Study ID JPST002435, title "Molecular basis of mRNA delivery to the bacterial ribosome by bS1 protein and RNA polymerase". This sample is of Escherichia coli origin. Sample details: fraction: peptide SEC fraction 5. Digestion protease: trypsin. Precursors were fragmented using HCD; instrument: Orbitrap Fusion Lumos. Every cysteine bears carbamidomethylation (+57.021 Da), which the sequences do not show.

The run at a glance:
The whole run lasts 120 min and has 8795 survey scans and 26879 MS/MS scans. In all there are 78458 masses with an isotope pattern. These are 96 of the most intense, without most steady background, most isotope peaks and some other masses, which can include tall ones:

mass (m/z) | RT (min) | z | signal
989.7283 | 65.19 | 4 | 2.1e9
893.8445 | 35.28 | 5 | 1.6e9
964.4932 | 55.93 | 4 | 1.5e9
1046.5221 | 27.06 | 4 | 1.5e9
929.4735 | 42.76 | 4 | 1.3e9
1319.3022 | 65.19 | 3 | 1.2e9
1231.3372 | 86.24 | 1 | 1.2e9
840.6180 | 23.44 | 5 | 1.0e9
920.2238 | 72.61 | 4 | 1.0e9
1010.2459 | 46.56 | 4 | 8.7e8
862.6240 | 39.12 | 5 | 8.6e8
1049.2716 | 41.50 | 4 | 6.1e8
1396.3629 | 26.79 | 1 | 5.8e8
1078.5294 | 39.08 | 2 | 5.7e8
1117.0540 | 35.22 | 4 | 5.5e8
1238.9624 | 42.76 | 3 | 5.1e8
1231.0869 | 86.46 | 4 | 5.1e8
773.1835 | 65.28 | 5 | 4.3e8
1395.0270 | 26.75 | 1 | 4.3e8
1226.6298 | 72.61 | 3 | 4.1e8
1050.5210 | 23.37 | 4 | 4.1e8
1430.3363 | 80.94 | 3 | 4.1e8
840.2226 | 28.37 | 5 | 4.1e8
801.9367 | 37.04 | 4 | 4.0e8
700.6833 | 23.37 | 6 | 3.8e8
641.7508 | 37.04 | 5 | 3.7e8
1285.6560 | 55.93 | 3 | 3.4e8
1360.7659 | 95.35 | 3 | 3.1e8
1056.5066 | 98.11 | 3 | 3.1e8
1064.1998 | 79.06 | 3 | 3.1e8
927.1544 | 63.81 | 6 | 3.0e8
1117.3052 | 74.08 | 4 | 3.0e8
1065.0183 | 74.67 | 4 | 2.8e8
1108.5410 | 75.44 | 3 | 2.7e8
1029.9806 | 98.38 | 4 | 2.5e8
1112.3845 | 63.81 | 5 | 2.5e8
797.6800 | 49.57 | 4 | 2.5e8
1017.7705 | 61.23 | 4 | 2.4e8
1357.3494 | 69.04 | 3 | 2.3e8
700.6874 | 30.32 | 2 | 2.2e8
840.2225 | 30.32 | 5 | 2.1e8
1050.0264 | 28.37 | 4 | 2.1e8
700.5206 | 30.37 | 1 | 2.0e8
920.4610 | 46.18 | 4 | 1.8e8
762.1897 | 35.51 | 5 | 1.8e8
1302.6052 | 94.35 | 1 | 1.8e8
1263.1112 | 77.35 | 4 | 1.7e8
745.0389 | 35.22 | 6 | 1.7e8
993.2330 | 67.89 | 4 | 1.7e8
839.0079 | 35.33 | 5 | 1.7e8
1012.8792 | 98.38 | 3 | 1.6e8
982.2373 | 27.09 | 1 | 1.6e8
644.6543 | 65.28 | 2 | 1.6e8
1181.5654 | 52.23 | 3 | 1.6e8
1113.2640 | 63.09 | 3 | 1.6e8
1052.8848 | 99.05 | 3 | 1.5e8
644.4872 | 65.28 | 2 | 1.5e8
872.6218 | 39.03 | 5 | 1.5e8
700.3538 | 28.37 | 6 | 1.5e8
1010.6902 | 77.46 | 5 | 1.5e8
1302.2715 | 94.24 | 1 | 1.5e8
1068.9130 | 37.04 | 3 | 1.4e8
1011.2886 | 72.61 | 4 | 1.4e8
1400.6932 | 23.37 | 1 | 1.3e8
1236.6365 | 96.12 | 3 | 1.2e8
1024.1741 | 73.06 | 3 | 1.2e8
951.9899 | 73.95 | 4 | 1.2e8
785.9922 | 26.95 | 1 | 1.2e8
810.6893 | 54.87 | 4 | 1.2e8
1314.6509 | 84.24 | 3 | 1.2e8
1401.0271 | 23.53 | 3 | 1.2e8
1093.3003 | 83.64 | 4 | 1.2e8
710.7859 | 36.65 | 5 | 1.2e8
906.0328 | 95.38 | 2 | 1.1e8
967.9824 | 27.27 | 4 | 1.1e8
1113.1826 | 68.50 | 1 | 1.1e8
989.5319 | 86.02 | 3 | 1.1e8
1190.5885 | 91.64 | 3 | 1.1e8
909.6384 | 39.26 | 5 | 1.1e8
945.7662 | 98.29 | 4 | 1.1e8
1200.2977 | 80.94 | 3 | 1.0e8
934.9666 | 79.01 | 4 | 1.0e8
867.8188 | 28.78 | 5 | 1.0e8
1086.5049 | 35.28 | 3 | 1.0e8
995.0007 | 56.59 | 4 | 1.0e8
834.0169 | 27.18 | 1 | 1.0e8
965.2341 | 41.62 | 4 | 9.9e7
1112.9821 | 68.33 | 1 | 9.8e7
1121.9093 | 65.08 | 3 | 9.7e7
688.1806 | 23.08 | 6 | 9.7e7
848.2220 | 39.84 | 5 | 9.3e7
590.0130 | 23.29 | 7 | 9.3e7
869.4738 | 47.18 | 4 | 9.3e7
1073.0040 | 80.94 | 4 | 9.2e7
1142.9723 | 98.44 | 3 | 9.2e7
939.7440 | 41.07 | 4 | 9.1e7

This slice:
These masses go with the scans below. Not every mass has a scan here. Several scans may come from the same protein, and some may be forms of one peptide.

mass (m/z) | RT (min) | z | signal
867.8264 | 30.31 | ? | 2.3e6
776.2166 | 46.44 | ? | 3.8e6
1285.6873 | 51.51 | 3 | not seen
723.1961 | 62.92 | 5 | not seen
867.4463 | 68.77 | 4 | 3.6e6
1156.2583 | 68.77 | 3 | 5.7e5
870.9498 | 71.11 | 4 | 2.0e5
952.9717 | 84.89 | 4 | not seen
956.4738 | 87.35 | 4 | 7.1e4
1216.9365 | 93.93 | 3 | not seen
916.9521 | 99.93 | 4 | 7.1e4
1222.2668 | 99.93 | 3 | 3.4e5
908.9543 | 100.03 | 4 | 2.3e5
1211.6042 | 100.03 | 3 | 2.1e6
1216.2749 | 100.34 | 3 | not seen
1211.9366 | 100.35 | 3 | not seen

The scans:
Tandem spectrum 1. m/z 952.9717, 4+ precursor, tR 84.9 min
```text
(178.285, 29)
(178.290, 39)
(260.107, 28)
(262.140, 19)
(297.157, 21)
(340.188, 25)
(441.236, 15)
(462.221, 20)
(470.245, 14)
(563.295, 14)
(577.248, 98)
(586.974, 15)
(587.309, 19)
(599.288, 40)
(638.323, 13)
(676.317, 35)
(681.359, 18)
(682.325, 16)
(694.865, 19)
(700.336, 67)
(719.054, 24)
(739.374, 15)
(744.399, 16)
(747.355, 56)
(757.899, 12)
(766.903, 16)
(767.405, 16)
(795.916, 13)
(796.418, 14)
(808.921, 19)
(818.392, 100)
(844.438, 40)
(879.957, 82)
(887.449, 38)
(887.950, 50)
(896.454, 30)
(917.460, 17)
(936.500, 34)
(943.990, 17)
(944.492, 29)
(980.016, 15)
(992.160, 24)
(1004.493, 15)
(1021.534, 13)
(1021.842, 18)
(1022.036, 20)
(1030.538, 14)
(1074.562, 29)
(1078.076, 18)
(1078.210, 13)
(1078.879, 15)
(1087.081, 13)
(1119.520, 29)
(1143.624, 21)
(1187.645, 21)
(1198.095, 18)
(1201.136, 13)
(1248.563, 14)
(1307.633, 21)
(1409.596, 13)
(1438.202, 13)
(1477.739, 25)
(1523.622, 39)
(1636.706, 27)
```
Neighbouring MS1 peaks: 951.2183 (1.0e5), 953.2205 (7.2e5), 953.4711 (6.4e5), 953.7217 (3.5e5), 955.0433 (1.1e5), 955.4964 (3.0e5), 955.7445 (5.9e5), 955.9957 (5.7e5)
Proposed peptides: {"IGKDDPAHINDVIVEAAISTILDCEDSVAAVDAEDK": "almost certain"}
Fragment matches: y(8) 818.392 | y(5) 577.248 | b(17)²⁺ 879.957 | y(7) 747.355 | b(16)²⁺ 844.438 | y(14) 1523.622 | y(6) 676.317 | b(18)²⁺ 936.500 | y(11) 1119.520 | y(15) 1636.706 | b(22)²⁺ 1143.624 | y(4) 462.221 | b(20)-NH3²⁺ 1022.036 | y(2) 262.140 | b(17)³⁺ isotope 587.309 | b(15)²⁺ 808.921 | b(13)²⁺ 694.865 | b(21)-H2O²⁺ 1078.076 | y(9) 917.460 | b(14)²⁺ 744.399 | b(17)³⁺ 586.974 | b(19)²⁺ 980.016 | y(10) 1004.493 | b(16)³⁺ 563.295 | b(20)²⁺ 1030.538 | y(12) 1248.563 | b(21)²⁺ 1087.081 | b(27)-NH3²⁺ 1438.202 | b(12)²⁺ 638.323 | b(31)³⁺ 1078.210 | b(23)²⁺ 1201.136 | b(20)-H2O²⁺ 1021.534

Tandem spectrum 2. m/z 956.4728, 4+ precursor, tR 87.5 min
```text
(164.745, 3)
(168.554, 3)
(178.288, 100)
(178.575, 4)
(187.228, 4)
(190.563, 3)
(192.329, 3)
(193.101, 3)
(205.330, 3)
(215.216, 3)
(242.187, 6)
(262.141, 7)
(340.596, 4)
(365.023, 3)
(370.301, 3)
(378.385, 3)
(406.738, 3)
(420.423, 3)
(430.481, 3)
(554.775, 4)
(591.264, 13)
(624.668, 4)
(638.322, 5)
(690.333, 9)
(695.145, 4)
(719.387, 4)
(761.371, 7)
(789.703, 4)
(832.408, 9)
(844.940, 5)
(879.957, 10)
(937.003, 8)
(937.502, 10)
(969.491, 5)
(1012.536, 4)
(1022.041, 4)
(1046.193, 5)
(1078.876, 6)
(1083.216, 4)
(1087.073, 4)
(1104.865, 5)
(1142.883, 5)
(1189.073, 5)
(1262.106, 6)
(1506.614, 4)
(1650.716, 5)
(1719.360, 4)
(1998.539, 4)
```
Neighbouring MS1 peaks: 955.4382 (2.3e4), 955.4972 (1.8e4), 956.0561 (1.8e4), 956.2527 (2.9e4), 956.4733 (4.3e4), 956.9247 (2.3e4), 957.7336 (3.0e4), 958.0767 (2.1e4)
Proposed peptides: unassigned

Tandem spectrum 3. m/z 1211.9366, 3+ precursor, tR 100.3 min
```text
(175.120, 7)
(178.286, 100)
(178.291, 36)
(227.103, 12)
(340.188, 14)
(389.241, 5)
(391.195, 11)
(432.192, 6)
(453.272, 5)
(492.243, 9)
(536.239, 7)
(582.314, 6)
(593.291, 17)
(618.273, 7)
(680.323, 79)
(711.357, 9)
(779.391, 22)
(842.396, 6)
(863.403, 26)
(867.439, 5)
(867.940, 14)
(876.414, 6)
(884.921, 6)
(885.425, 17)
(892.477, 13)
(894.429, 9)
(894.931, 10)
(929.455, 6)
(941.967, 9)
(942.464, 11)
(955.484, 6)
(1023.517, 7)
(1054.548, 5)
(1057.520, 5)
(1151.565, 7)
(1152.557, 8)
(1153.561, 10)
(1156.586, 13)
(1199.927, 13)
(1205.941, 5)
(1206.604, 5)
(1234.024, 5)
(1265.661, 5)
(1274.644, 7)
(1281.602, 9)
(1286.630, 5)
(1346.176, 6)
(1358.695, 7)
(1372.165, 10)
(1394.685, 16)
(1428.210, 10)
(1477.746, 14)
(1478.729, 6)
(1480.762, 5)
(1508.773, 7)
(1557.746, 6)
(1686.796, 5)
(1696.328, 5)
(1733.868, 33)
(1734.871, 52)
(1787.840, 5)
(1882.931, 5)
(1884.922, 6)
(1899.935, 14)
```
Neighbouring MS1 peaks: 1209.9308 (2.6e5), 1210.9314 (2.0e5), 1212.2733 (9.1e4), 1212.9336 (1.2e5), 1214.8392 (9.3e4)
Proposed peptides: {"TLGCWPLTGAVESNAQTLPEIIEEMLVSTTSER picked at isotope +1": "about even", "TLGCWPLTGAVESNAQ[Deamidated]TLPEIIEEMLVSTTSER": "less likely", "TLGCWPLTGAVESN[Deamidated]AQTLPEIIEEMLVSTTSER": "less likely"}
Fragment matches (first sequence): y(6) 680.323 | y(15) isotope 1734.871 | y(15) 1733.868 | y(7) 779.391 | y(5) 593.291 | y(12) 1394.685 | int(LPE) 340.188 | b(18) 1899.935 | y(15)²⁺ isotope 867.940 | b(11) 1156.586 | y(8) 892.477 | y(3) 391.195 | y(10) isotope 1153.561 | int(PEIIEE) 711.357 | y(4) 492.243 | y(11) 1281.602 | y(10) 1152.557 | y(9) 1023.517 | b(5) 618.273 | y(1) 175.120 | int(PEIIE) 582.314 | b(4) 432.192 | b(15) 1557.746 | b(8) 929.455 | y(15)²⁺ 867.439 | b(10) 1057.520 | int(LPEI) 453.272

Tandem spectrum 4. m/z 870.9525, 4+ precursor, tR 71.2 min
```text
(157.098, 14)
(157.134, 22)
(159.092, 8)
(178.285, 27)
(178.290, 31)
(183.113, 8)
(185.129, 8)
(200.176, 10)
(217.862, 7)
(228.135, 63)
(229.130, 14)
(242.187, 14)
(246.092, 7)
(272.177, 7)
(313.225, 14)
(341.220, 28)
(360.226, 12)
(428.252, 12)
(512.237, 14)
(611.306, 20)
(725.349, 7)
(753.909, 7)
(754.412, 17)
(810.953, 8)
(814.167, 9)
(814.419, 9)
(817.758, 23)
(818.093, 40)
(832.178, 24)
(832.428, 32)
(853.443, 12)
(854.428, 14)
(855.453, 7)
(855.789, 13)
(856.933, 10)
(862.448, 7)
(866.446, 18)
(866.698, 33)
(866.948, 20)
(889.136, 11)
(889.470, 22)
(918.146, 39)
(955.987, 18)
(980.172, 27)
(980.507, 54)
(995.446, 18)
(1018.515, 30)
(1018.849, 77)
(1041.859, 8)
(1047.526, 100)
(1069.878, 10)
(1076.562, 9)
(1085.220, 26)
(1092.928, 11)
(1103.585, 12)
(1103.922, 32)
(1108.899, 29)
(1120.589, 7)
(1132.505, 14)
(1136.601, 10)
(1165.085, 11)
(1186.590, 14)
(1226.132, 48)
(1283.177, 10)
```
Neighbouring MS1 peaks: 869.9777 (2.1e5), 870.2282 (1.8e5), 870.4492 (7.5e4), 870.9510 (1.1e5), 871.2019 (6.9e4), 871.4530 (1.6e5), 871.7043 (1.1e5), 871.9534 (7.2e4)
Proposed peptides: {"GVALSDWSTLPDSLKPALEAIALHGTEE[Methyl]NFER": "less likely", "GVALSDWSTLPDSLKPALEAIALHGTE[Methyl]ENFER": "less likely", "GVALSDWSTLPDSLKPALEAIALHGTEENFE[Methyl]R": "less likely"}
The site of the modification is ambiguous.
Fragment matches (first sequence): y(28)³⁺ 1047.526 | y(27)³⁺ isotope 1018.849 | b(3) 228.135 | y(26)³⁺ isotope 980.507 | y(22)²⁺ 1226.132 | y(22)³⁺ isotope 818.093 | y(25)³⁺ 918.146 | prec-NH3⁴⁺ 866.698 | y(27)³⁺ 1018.515 | y(30)³⁺ 1108.899 | b(4) 341.220 | y(26)³⁺ 980.172 | y(29)³⁺ 1085.220 | y(22)³⁺ 817.758 | int(AL-CO) 157.134 | y(24)³⁺ isotope 889.470 | prec-NH3⁴⁺ isotope 866.948 | y(8) 995.446 | y(17)²⁺ 955.987 | prec-H2O⁴⁺ 866.446 | a(4) 313.225 | int(LK) 242.187 | b(2) 157.098 | y(9) 1132.505 | y(23)³⁺ isotope 855.789 | b(5) 428.252 | y(24)³⁺ 889.136 | y(29)⁴⁺ 814.167 | y(29)⁴⁺ isotope 814.419 | Imm-W 159.092 | int(AL) 185.129 | y(23)³⁺ 855.453

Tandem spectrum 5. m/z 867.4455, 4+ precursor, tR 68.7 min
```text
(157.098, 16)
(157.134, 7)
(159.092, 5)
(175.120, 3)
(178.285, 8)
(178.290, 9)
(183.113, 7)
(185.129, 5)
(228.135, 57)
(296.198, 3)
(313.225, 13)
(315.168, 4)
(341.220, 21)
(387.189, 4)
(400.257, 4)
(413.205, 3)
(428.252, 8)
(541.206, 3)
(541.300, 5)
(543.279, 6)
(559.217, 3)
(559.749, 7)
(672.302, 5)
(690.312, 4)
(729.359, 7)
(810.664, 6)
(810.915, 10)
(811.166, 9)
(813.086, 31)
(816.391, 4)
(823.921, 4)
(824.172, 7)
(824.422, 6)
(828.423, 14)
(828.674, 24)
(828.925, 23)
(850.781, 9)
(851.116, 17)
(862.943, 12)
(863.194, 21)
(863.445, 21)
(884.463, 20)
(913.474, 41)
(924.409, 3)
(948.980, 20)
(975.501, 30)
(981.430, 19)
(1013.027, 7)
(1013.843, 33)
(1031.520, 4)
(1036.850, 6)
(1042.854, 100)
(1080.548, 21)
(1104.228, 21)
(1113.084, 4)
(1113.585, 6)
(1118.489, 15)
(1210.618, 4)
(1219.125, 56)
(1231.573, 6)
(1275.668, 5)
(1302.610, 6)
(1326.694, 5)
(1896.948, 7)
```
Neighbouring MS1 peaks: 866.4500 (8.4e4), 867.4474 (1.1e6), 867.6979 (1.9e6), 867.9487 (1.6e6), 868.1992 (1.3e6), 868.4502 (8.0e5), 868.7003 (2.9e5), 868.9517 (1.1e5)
Proposed peptides: {"GVALSDWSTLPDSLKPALEAIALHGTEENFER": "almost certain"}
Fragment matches: y(28)³⁺ 1042.854 | b(3) 228.135 | y(22)²⁺ 1219.125 | y(25)³⁺ 913.474 | y(27)³⁺ 1013.843 | y(22)³⁺ 813.086 | y(26)³⁺ 975.501 | y(30)⁴⁺ isotope 828.674 | y(30)⁴⁺ 2nd isotope 828.925 | prec-NH3⁴⁺ isotope 863.445 | y(30)³⁺ 1104.228 | prec-NH3⁴⁺ 863.194 | b(4) 341.220 | y(29)³⁺ 1080.548 | y(17)²⁺ 948.980 | y(24)³⁺ 884.463 | y(8) 981.430 | y(23)³⁺ isotope 851.116 | b(2) 157.098 | y(9) 1118.489 | y(30)⁴⁺ 828.423 | a(4) 313.225 | prec-H2O⁴⁺ 862.943 | y(29)⁴⁺ isotope 810.915 | y(29)⁴⁺ 2nd isotope 811.166 | y(23)³⁺ 850.781 | b(5) 428.252 | y(9)²⁺ 559.749 | b(7) 729.359 | int(AL-CO) 157.134 | y(18)²⁺ 1013.027 | y(17) 1896.948 | b(6) 543.279 | y(20)²⁺ isotope 1113.585 | y(11) 1302.610 | y(10) 1231.573 | y(29)⁴⁺ 810.664 | y(23)²⁺ 1275.668 | int(AL) 185.129 | int(PDSLK) 541.300 | Imm-W 159.092 | a(5) 400.257 | y(22)-NH3²⁺ 1210.618 | y(20)²⁺ 1113.084 | int(ALSD) 387.189 | b(8) 816.391 | int(LPDS) 413.205 | y(1) 175.120 | y(7) 924.409

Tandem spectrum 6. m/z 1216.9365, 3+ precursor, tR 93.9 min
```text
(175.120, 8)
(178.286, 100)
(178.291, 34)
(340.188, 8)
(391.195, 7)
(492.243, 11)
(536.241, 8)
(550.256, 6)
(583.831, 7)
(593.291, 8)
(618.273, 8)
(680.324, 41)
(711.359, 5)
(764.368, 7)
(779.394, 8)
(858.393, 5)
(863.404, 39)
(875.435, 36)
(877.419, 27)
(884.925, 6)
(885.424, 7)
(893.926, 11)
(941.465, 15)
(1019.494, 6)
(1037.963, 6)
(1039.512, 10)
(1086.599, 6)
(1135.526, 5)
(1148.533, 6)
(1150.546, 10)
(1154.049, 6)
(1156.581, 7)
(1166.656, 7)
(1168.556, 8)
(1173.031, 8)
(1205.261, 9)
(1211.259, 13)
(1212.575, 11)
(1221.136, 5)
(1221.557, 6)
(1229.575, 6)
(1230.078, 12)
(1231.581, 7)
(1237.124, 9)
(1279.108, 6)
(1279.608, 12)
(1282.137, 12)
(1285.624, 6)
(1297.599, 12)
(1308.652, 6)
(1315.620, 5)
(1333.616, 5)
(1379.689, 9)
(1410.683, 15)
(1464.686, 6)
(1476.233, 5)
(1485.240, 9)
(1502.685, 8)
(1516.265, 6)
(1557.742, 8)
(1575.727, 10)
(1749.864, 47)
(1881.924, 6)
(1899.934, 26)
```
Proposed peptides: {"TLGCWPLTGAVESNAQTLPEIIEEM[Oxidation]LVSTTSER": "highly likely"}
Fragment matches: y(15) 1749.864 | y(6) 680.324 | y(15)²⁺ 875.435 | b(18) 1899.934 | y(12) 1410.683 | prec-NH3³⁺ 1211.259 | y(11) 1297.599 | y(4) 492.243 | y(10)-H2O 1150.546 | y(9) 1039.512 | y(10) 1168.556 | int(LPE) 340.188 | y(5) 593.291 | y(1) 175.120 | y(7) 779.394 | b(5) 618.273 | b(15) 1557.742 | b(11) 1156.581 | y(3) 391.195 | b(18)-H2O 1881.924 | b(12) 1285.624 | y(28)²⁺ 1516.265 | int(PEIIEE) 711.359

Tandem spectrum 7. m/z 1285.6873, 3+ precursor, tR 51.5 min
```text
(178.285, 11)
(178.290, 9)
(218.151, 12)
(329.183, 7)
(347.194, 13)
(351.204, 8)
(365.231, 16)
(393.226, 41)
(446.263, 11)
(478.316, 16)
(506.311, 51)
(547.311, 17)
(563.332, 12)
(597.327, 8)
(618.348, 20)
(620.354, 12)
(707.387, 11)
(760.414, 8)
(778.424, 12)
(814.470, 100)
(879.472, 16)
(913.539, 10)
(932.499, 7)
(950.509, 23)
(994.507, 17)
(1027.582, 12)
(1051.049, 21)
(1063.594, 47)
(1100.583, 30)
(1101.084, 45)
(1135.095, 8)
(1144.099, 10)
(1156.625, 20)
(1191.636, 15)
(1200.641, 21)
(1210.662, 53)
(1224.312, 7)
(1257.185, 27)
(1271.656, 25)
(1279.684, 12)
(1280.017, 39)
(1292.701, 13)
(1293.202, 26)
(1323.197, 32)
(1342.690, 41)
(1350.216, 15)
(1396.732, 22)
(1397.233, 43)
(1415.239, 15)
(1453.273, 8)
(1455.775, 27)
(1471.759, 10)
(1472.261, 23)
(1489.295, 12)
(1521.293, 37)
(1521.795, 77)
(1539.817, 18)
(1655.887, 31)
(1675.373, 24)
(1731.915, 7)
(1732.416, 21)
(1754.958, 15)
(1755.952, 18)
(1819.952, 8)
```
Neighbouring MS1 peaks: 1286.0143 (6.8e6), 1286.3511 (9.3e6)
Proposed peptides: {"AIAHLGGSATAIFPAGGATGEHLVSLLADENVPVATVEAK": "almost certain"}
Fragment matches: y(8) 814.470 | b(32)²⁺ isotope 1521.795 | b(13) 1210.662 | b(5) 506.311 | b(12) 1063.594 | b(24)²⁺ isotope 1101.084 | y(28)²⁺ isotope 1397.233 | b(4) 393.226 | y(13) 1342.690 | prec-NH3³⁺ 1280.017 | b(32)²⁺ 1521.293 | y(27)²⁺ 1323.197 | y(16) 1655.887 | b(24)²⁺ 1100.583 | b(27)²⁺ 1257.185 | y(14) 1455.775 | b(28)²⁺ isotope 1293.202 | y(12) 1271.656 | y(35)²⁺ 1675.373 | b(31)²⁺ isotope 1472.261 | b(11) 950.509 | y(28)²⁺ 1396.732 | b(26)²⁺ 1200.641 | y(36)²⁺ isotope 1732.416 | b(23)²⁺ 1051.049 | y(11) 1156.625 | y(6) 618.348 | y(17) isotope 1755.952 | y(5) 547.311 | b(22)²⁺ 994.507 | b(10) 879.472 | a(4) 365.231 | a(5) 478.316 | b(26)-H2O²⁺ 1191.636 | y(17) 1754.958 | b(29)²⁺ 1350.216 | y(3) 347.194 | b(28)²⁺ 1292.701 | y(2) 218.151 | b(9) 778.424 | b(6) 563.332 | b(7) 620.354 | prec-H2O³⁺ 1279.684 | y(10) 1027.582 | b(8) 707.387 | y(4) 446.263 | y(9) 913.539 | b(31)²⁺ 1471.759 | b(25)²⁺ 1144.099 | y(29)²⁺ 1453.273 | int(PVATVE) 597.327 | b(9)-H2O 760.414 | b(25)-H2O²⁺ 1135.095 | b(11)-H2O 932.499 | y(3)-H2O 329.183 | y(36)²⁺ 1731.915 | y(38)³⁺ 1224.312

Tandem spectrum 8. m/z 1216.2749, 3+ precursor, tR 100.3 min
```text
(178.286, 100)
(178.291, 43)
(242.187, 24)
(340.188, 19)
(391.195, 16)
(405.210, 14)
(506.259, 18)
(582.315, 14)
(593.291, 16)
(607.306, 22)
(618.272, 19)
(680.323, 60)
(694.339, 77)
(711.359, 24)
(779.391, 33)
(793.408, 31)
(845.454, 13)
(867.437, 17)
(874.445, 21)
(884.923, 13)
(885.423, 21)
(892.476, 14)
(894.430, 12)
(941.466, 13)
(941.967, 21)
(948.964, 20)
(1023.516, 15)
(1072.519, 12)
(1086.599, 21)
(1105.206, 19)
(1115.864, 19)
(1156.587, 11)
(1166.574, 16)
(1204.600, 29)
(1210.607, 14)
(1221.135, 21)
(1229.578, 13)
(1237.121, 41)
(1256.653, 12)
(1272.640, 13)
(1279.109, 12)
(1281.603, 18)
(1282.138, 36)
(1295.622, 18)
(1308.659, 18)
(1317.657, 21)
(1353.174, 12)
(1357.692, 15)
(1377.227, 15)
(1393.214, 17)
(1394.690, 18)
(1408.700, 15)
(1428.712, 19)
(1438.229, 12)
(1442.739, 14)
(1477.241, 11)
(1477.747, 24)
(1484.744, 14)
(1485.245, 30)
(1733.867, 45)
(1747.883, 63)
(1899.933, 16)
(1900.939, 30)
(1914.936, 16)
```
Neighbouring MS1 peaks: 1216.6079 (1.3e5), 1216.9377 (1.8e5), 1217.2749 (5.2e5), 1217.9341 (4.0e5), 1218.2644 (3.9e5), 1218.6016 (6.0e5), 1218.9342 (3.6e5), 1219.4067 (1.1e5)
Proposed peptides: {"TLGCWPLTGAVESNAQTLPEIIEE[Methyl]MLVSTTSER": "less likely"}
Fragment matches: y(15) 1747.883 | y(6) 680.323 | y(22)-H2O²⁺ 1237.121 | y(7) 779.391 | b(18) isotope 1900.939 | y(15)²⁺ 874.445 | b(5) 618.272 | int(LPE) 340.188 | y(11) 1295.622 | y(10) 1166.574 | y(5) 593.291 | y(3) 391.195 | b(18) 1899.933 | y(12) 1408.700 | y(9) 1023.516 | prec-NH3³⁺ 1210.607 | int(PEIIE) 582.315 | y(8) 892.476 | b(11) 1156.587

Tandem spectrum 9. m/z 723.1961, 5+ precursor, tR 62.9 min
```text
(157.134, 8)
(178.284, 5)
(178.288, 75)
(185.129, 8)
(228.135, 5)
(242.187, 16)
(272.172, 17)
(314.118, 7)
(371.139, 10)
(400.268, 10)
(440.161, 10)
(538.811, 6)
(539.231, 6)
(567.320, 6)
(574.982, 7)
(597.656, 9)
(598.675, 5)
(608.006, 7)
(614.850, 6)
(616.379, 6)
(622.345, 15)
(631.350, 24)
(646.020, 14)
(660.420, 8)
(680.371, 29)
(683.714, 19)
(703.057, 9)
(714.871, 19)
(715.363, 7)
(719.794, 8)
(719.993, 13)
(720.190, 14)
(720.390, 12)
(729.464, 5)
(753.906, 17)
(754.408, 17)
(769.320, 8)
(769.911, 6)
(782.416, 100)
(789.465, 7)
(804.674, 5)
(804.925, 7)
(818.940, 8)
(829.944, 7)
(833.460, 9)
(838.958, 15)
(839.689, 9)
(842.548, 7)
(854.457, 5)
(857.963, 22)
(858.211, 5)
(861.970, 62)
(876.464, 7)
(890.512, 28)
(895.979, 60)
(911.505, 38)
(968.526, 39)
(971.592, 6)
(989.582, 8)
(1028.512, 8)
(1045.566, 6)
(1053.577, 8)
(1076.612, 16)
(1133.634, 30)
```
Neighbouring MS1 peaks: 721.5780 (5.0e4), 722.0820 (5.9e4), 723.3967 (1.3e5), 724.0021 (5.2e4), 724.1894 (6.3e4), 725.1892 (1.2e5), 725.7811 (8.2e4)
Proposed peptides: {"LALVGDAAHTIHPLAGQGVNLGFMDAAELIAELKR": "highly likely"}
Fragment matches: y(14)²⁺ 782.416 | b(18)²⁺ 861.970 | y(16)²⁺ 895.979 | b(20)²⁺ 968.526 | b(19)²⁺ 911.505 | y(12)²⁺ 680.371 | b(21)³⁺ 683.714 | y(13)²⁺ isotope 754.408 | y(13)²⁺ 753.906 | int(LK) 242.187 | y(15)²⁺ 838.958 | b(20)³⁺ 646.020 | prec-NH3⁵⁺ 2nd isotope 720.190 | prec-NH3⁵⁺ isotope 719.993 | prec-NH3⁵⁺ 3rd isotope 720.390 | b(17)²⁺ 833.460 | y(16)³⁺ 597.656 | a(2) 157.134 | b(2) 185.129 | b(22)²⁺ 1053.577 | prec-NH3⁵⁺ 719.794 | b(19)³⁺ 608.006 | y(7) 842.548 | b(18)³⁺ 574.982 | y(8) 971.592 | y(11)²⁺ 614.850 | y(5) 616.379 | int(NL) 228.135 | y(6) 729.464

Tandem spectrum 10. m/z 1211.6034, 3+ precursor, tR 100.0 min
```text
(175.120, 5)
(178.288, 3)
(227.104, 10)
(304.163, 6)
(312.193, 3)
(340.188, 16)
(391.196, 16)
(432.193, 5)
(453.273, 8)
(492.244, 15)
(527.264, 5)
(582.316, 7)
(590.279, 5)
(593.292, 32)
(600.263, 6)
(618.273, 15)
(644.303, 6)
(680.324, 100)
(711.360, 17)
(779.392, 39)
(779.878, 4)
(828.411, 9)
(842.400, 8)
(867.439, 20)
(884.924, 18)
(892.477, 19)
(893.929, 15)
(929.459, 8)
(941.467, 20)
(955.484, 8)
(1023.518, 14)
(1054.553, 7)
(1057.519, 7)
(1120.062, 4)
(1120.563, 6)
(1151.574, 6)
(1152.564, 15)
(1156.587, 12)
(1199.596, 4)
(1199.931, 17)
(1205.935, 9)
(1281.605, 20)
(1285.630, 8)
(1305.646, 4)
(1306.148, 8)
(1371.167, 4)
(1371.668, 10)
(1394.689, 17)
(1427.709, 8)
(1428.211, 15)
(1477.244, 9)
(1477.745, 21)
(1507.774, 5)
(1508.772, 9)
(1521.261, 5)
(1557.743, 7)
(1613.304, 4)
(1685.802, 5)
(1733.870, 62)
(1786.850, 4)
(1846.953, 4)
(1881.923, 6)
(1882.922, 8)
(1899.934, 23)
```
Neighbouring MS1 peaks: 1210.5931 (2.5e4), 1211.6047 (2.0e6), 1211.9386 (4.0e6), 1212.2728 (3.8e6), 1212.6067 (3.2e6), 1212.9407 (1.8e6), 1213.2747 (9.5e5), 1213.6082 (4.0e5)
Compared with scan 6, this peptide measures about 16.00 Da lighter. The peaks in common include scan 6's b(15), b(18), y(1), y(3), y(4), y(5), y(6) and y(7). Moved by the same mass: scan 6's y(9) to 1023.518, y(10) to 1152.564, y(11) to 1281.605, y(12) to 1394.689, y(15) to 1733.870.
Proposed peptides: {"TLGCWPLTGAVESNAQTLPEIIEEMLVSTTSER": "almost certain"}
Fragment matches: y(6) 680.324 | y(15) 1733.870 | y(7) 779.392 | y(5) 593.292 | b(18) 1899.934 | y(15)²⁺ 867.439 | y(11) 1281.605 | y(8) 892.477 | int(PEIIEE) 711.360 | y(12) 1394.689 | y(3) 391.196 | int(LPE) 340.188 | y(4) 492.244 | y(10) 1152.564 | b(5) 618.273 | y(9) 1023.518 | b(11) 1156.587 | int(PE) 227.104 | y(13) isotope 1508.772 | prec-NH3³⁺ 1205.935 | b(7) 828.411 | b(8) 929.459 | b(18)-NH3 1882.922 | int(LPEI) 453.273 | b(12) 1285.630 | int(PEIIE) 582.316 | b(15) 1557.743 | b(10) 1057.519 | y(2) 304.163 | b(5)-H2O 600.263 | b(18)-H2O 1881.923 | b(4) 432.193 | y(1) 175.120 | b(16) 1685.802 | y(13) 1507.774 | a(5) 590.279 | b(17) 1786.850 | y(16) 1846.953 | int(PLT) 312.193

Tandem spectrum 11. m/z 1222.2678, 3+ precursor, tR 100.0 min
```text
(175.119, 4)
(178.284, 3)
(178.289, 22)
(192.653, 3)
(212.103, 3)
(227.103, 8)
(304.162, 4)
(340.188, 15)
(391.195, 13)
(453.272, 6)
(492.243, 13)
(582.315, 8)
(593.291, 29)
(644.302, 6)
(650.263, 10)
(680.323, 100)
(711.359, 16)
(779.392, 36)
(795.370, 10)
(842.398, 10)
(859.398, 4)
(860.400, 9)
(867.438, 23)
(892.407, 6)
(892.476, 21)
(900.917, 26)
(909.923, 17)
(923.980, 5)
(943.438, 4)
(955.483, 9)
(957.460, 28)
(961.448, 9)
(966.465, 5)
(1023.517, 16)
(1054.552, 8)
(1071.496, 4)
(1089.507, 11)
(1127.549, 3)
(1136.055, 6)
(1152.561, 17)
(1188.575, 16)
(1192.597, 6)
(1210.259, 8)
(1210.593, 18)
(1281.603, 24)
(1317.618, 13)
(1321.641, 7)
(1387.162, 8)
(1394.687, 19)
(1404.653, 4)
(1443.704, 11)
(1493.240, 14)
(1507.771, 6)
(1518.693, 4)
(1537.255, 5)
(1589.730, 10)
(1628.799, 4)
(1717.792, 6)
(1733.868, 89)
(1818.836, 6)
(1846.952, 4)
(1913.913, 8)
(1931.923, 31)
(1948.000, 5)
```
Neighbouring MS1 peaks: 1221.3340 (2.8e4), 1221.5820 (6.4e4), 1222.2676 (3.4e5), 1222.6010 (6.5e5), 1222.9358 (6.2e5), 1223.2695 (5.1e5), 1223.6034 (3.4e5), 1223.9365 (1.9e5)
Compared with scan 10, the neutral mass is about 31.99 Da heavier. Shared peaks include scan 10's y(9), y(10), y(11), y(12), y(13), y(15), y(15)²⁺ and y(16). Moved by the same mass: scan 10's b(5) to 650.263, b(7) to 860.400, b(8) to 961.448, b(10) to 1089.507, b(11) to 1188.575.
Proposed peptides: {"TLGCW[Dioxidation]PLTGAVESNAQTLPEIIEEMLVSTTSER": "highly likely"}
Fragment matches: y(6) 680.323 | y(15) 1733.868 | y(7) 779.392 | b(18) 1931.923 | y(5) 593.291 | y(11) 1281.603 | y(15)²⁺ 867.438 | y(8) 892.476 | y(12) 1394.687 | y(10) 1152.561 | b(11) 1188.575 | y(9) 1023.517 | int(PEIIEE) 711.359 | int(LPE) 340.188 | y(3) 391.195 | y(4) 492.243 | b(12) 1317.618 | b(10) 1089.507 | b(15) 1589.730 | b(5) 650.263 | b(8) 961.448 | b(7) 860.400 | b(18)-H2O 1913.913 | int(PE) 227.103 | int(PEIIE) 582.315 | b(17) 1818.836 | b(16) 1717.792 | y(13) 1507.771 | int(LPEI) 453.272 | y(16)²⁺ 923.980 | y(17) 1948.000 | y(2) 304.162 | y(16) 1846.952 | y(1) 175.119 | b(10)-H2O 1071.496 | b(14) 1518.693 | b(13) 1404.653 | b(8)-H2O 943.438

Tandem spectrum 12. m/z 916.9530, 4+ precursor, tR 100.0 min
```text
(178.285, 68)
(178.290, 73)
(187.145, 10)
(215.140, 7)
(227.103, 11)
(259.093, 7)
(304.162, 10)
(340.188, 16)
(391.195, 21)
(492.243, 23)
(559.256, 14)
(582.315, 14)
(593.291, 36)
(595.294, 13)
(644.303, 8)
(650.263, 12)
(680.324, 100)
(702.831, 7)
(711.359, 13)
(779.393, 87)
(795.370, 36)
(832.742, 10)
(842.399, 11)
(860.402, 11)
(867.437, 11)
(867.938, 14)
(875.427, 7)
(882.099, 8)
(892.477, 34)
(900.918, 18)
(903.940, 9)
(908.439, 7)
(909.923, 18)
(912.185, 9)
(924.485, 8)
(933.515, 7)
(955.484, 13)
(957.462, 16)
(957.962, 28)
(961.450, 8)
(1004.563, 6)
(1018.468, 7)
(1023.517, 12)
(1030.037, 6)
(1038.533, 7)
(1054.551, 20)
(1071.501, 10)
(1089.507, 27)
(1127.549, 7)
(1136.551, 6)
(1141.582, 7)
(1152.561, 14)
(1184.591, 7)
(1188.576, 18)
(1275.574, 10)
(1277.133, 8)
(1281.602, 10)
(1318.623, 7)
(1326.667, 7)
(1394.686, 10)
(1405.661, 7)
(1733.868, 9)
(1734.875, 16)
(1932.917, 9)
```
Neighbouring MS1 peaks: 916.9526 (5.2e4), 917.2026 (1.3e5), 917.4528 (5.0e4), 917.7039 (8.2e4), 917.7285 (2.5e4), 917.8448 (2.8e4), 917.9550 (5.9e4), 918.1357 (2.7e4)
Same neutral mass as scan 11, at another charge and at about the same time. Recurring here: scan 11's y(7), y(8), y(9), y(10), y(11), y(12), y(15) and y(15)²⁺.
Proposed peptides: {"TLGCW[Dioxidation]PLTGAVESNAQTLPEIIEEMLVSTTSER": "highly likely"}
Fragment matches: y(6) 680.324 | y(7) 779.393 | y(5) 593.291 | y(8) 892.477 | b(10) 1089.507 | y(4) 492.243 | y(3) 391.195 | b(11) 1188.576 | int(LPE) 340.188 | y(15) isotope 1734.875 | y(15)²⁺ isotope 867.938 | int(PEIIE) 582.315 | y(10) 1152.561 | int(PEIIEE) 711.359 | y(9) 1023.517 | b(5) 650.263 | b(7) 860.402 | int(PE) 227.103 | y(15)²⁺ 867.437 | b(10)-H2O 1071.501 | y(11) 1281.602 | y(12) 1394.686 | y(2) 304.162 | a(2) 187.145 | y(15) 1733.868 | b(8) 961.450 | y(18)²⁺ 1038.533 | b(2) 215.140 | b(9) 1018.468 | int(EE) 259.093

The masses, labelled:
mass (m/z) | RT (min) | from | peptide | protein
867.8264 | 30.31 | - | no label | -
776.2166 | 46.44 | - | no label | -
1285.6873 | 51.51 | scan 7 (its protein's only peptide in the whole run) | AIAHLGGSATAIFPAGGATGEHLVSLLADENVPVATVEAK | pfkB (rests on one peptide)
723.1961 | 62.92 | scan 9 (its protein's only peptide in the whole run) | LALVGDAAHTIHPLAGQGVNLGFMDAAELIAELKR | ubiI (rests on one peptide)
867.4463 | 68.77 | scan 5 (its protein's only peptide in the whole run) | GVALSDWSTLPDSLKPALEAIALHGTEENFER | yecA (rests on one peptide)
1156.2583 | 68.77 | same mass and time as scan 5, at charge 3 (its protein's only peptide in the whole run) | GVALSDWSTLPDSLKPALEAIALHGTEENFER | yecA (rests on one peptide)
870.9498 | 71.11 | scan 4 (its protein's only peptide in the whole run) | GVALSDWSTLPDSLKPALEAIALHGTEE[Methyl]NFER (only a guess) | yecA, if the peptide is right (rests on one peptide)
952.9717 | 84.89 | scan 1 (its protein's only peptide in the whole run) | IGKDDPAHINDVIVEAAISTILDCEDSVAAVDAEDK | glcB (rests on one peptide)
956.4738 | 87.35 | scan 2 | no label | -
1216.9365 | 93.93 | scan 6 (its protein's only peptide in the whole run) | TLGCWPLTGAVESNAQTLPEIIEEM[Oxidation]LVSTTSER | cysD (rests on one peptide)
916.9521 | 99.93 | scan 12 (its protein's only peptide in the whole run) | TLGCW[Dioxidation]PLTGAVESNAQTLPEIIEEMLVSTTSER | cysD (rests on one peptide)
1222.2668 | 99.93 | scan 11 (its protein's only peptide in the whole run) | TLGCW[Dioxidation]PLTGAVESNAQTLPEIIEEMLVSTTSER | cysD (rests on one peptide)
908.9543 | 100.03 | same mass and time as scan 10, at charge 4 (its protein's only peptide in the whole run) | TLGCWPLTGAVESNAQTLPEIIEEMLVSTTSER | cysD (rests on one peptide)
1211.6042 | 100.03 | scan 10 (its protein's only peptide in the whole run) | TLGCWPLTGAVESNAQTLPEIIEEMLVSTTSER | cysD (rests on one peptide)
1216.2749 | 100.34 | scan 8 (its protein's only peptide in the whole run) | TLGCWPLTGAVESNAQTLPEIIEE[Methyl]MLVSTTSER (only a guess) | cysD, if the peptide is right (rests on one peptide)
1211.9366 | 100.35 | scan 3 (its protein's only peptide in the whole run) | TLGCWPLTGAVESNAQTLPEIIEEMLVSTTSER picked at isotope +1 (modification uncertain) | cysD (rests on one peptide)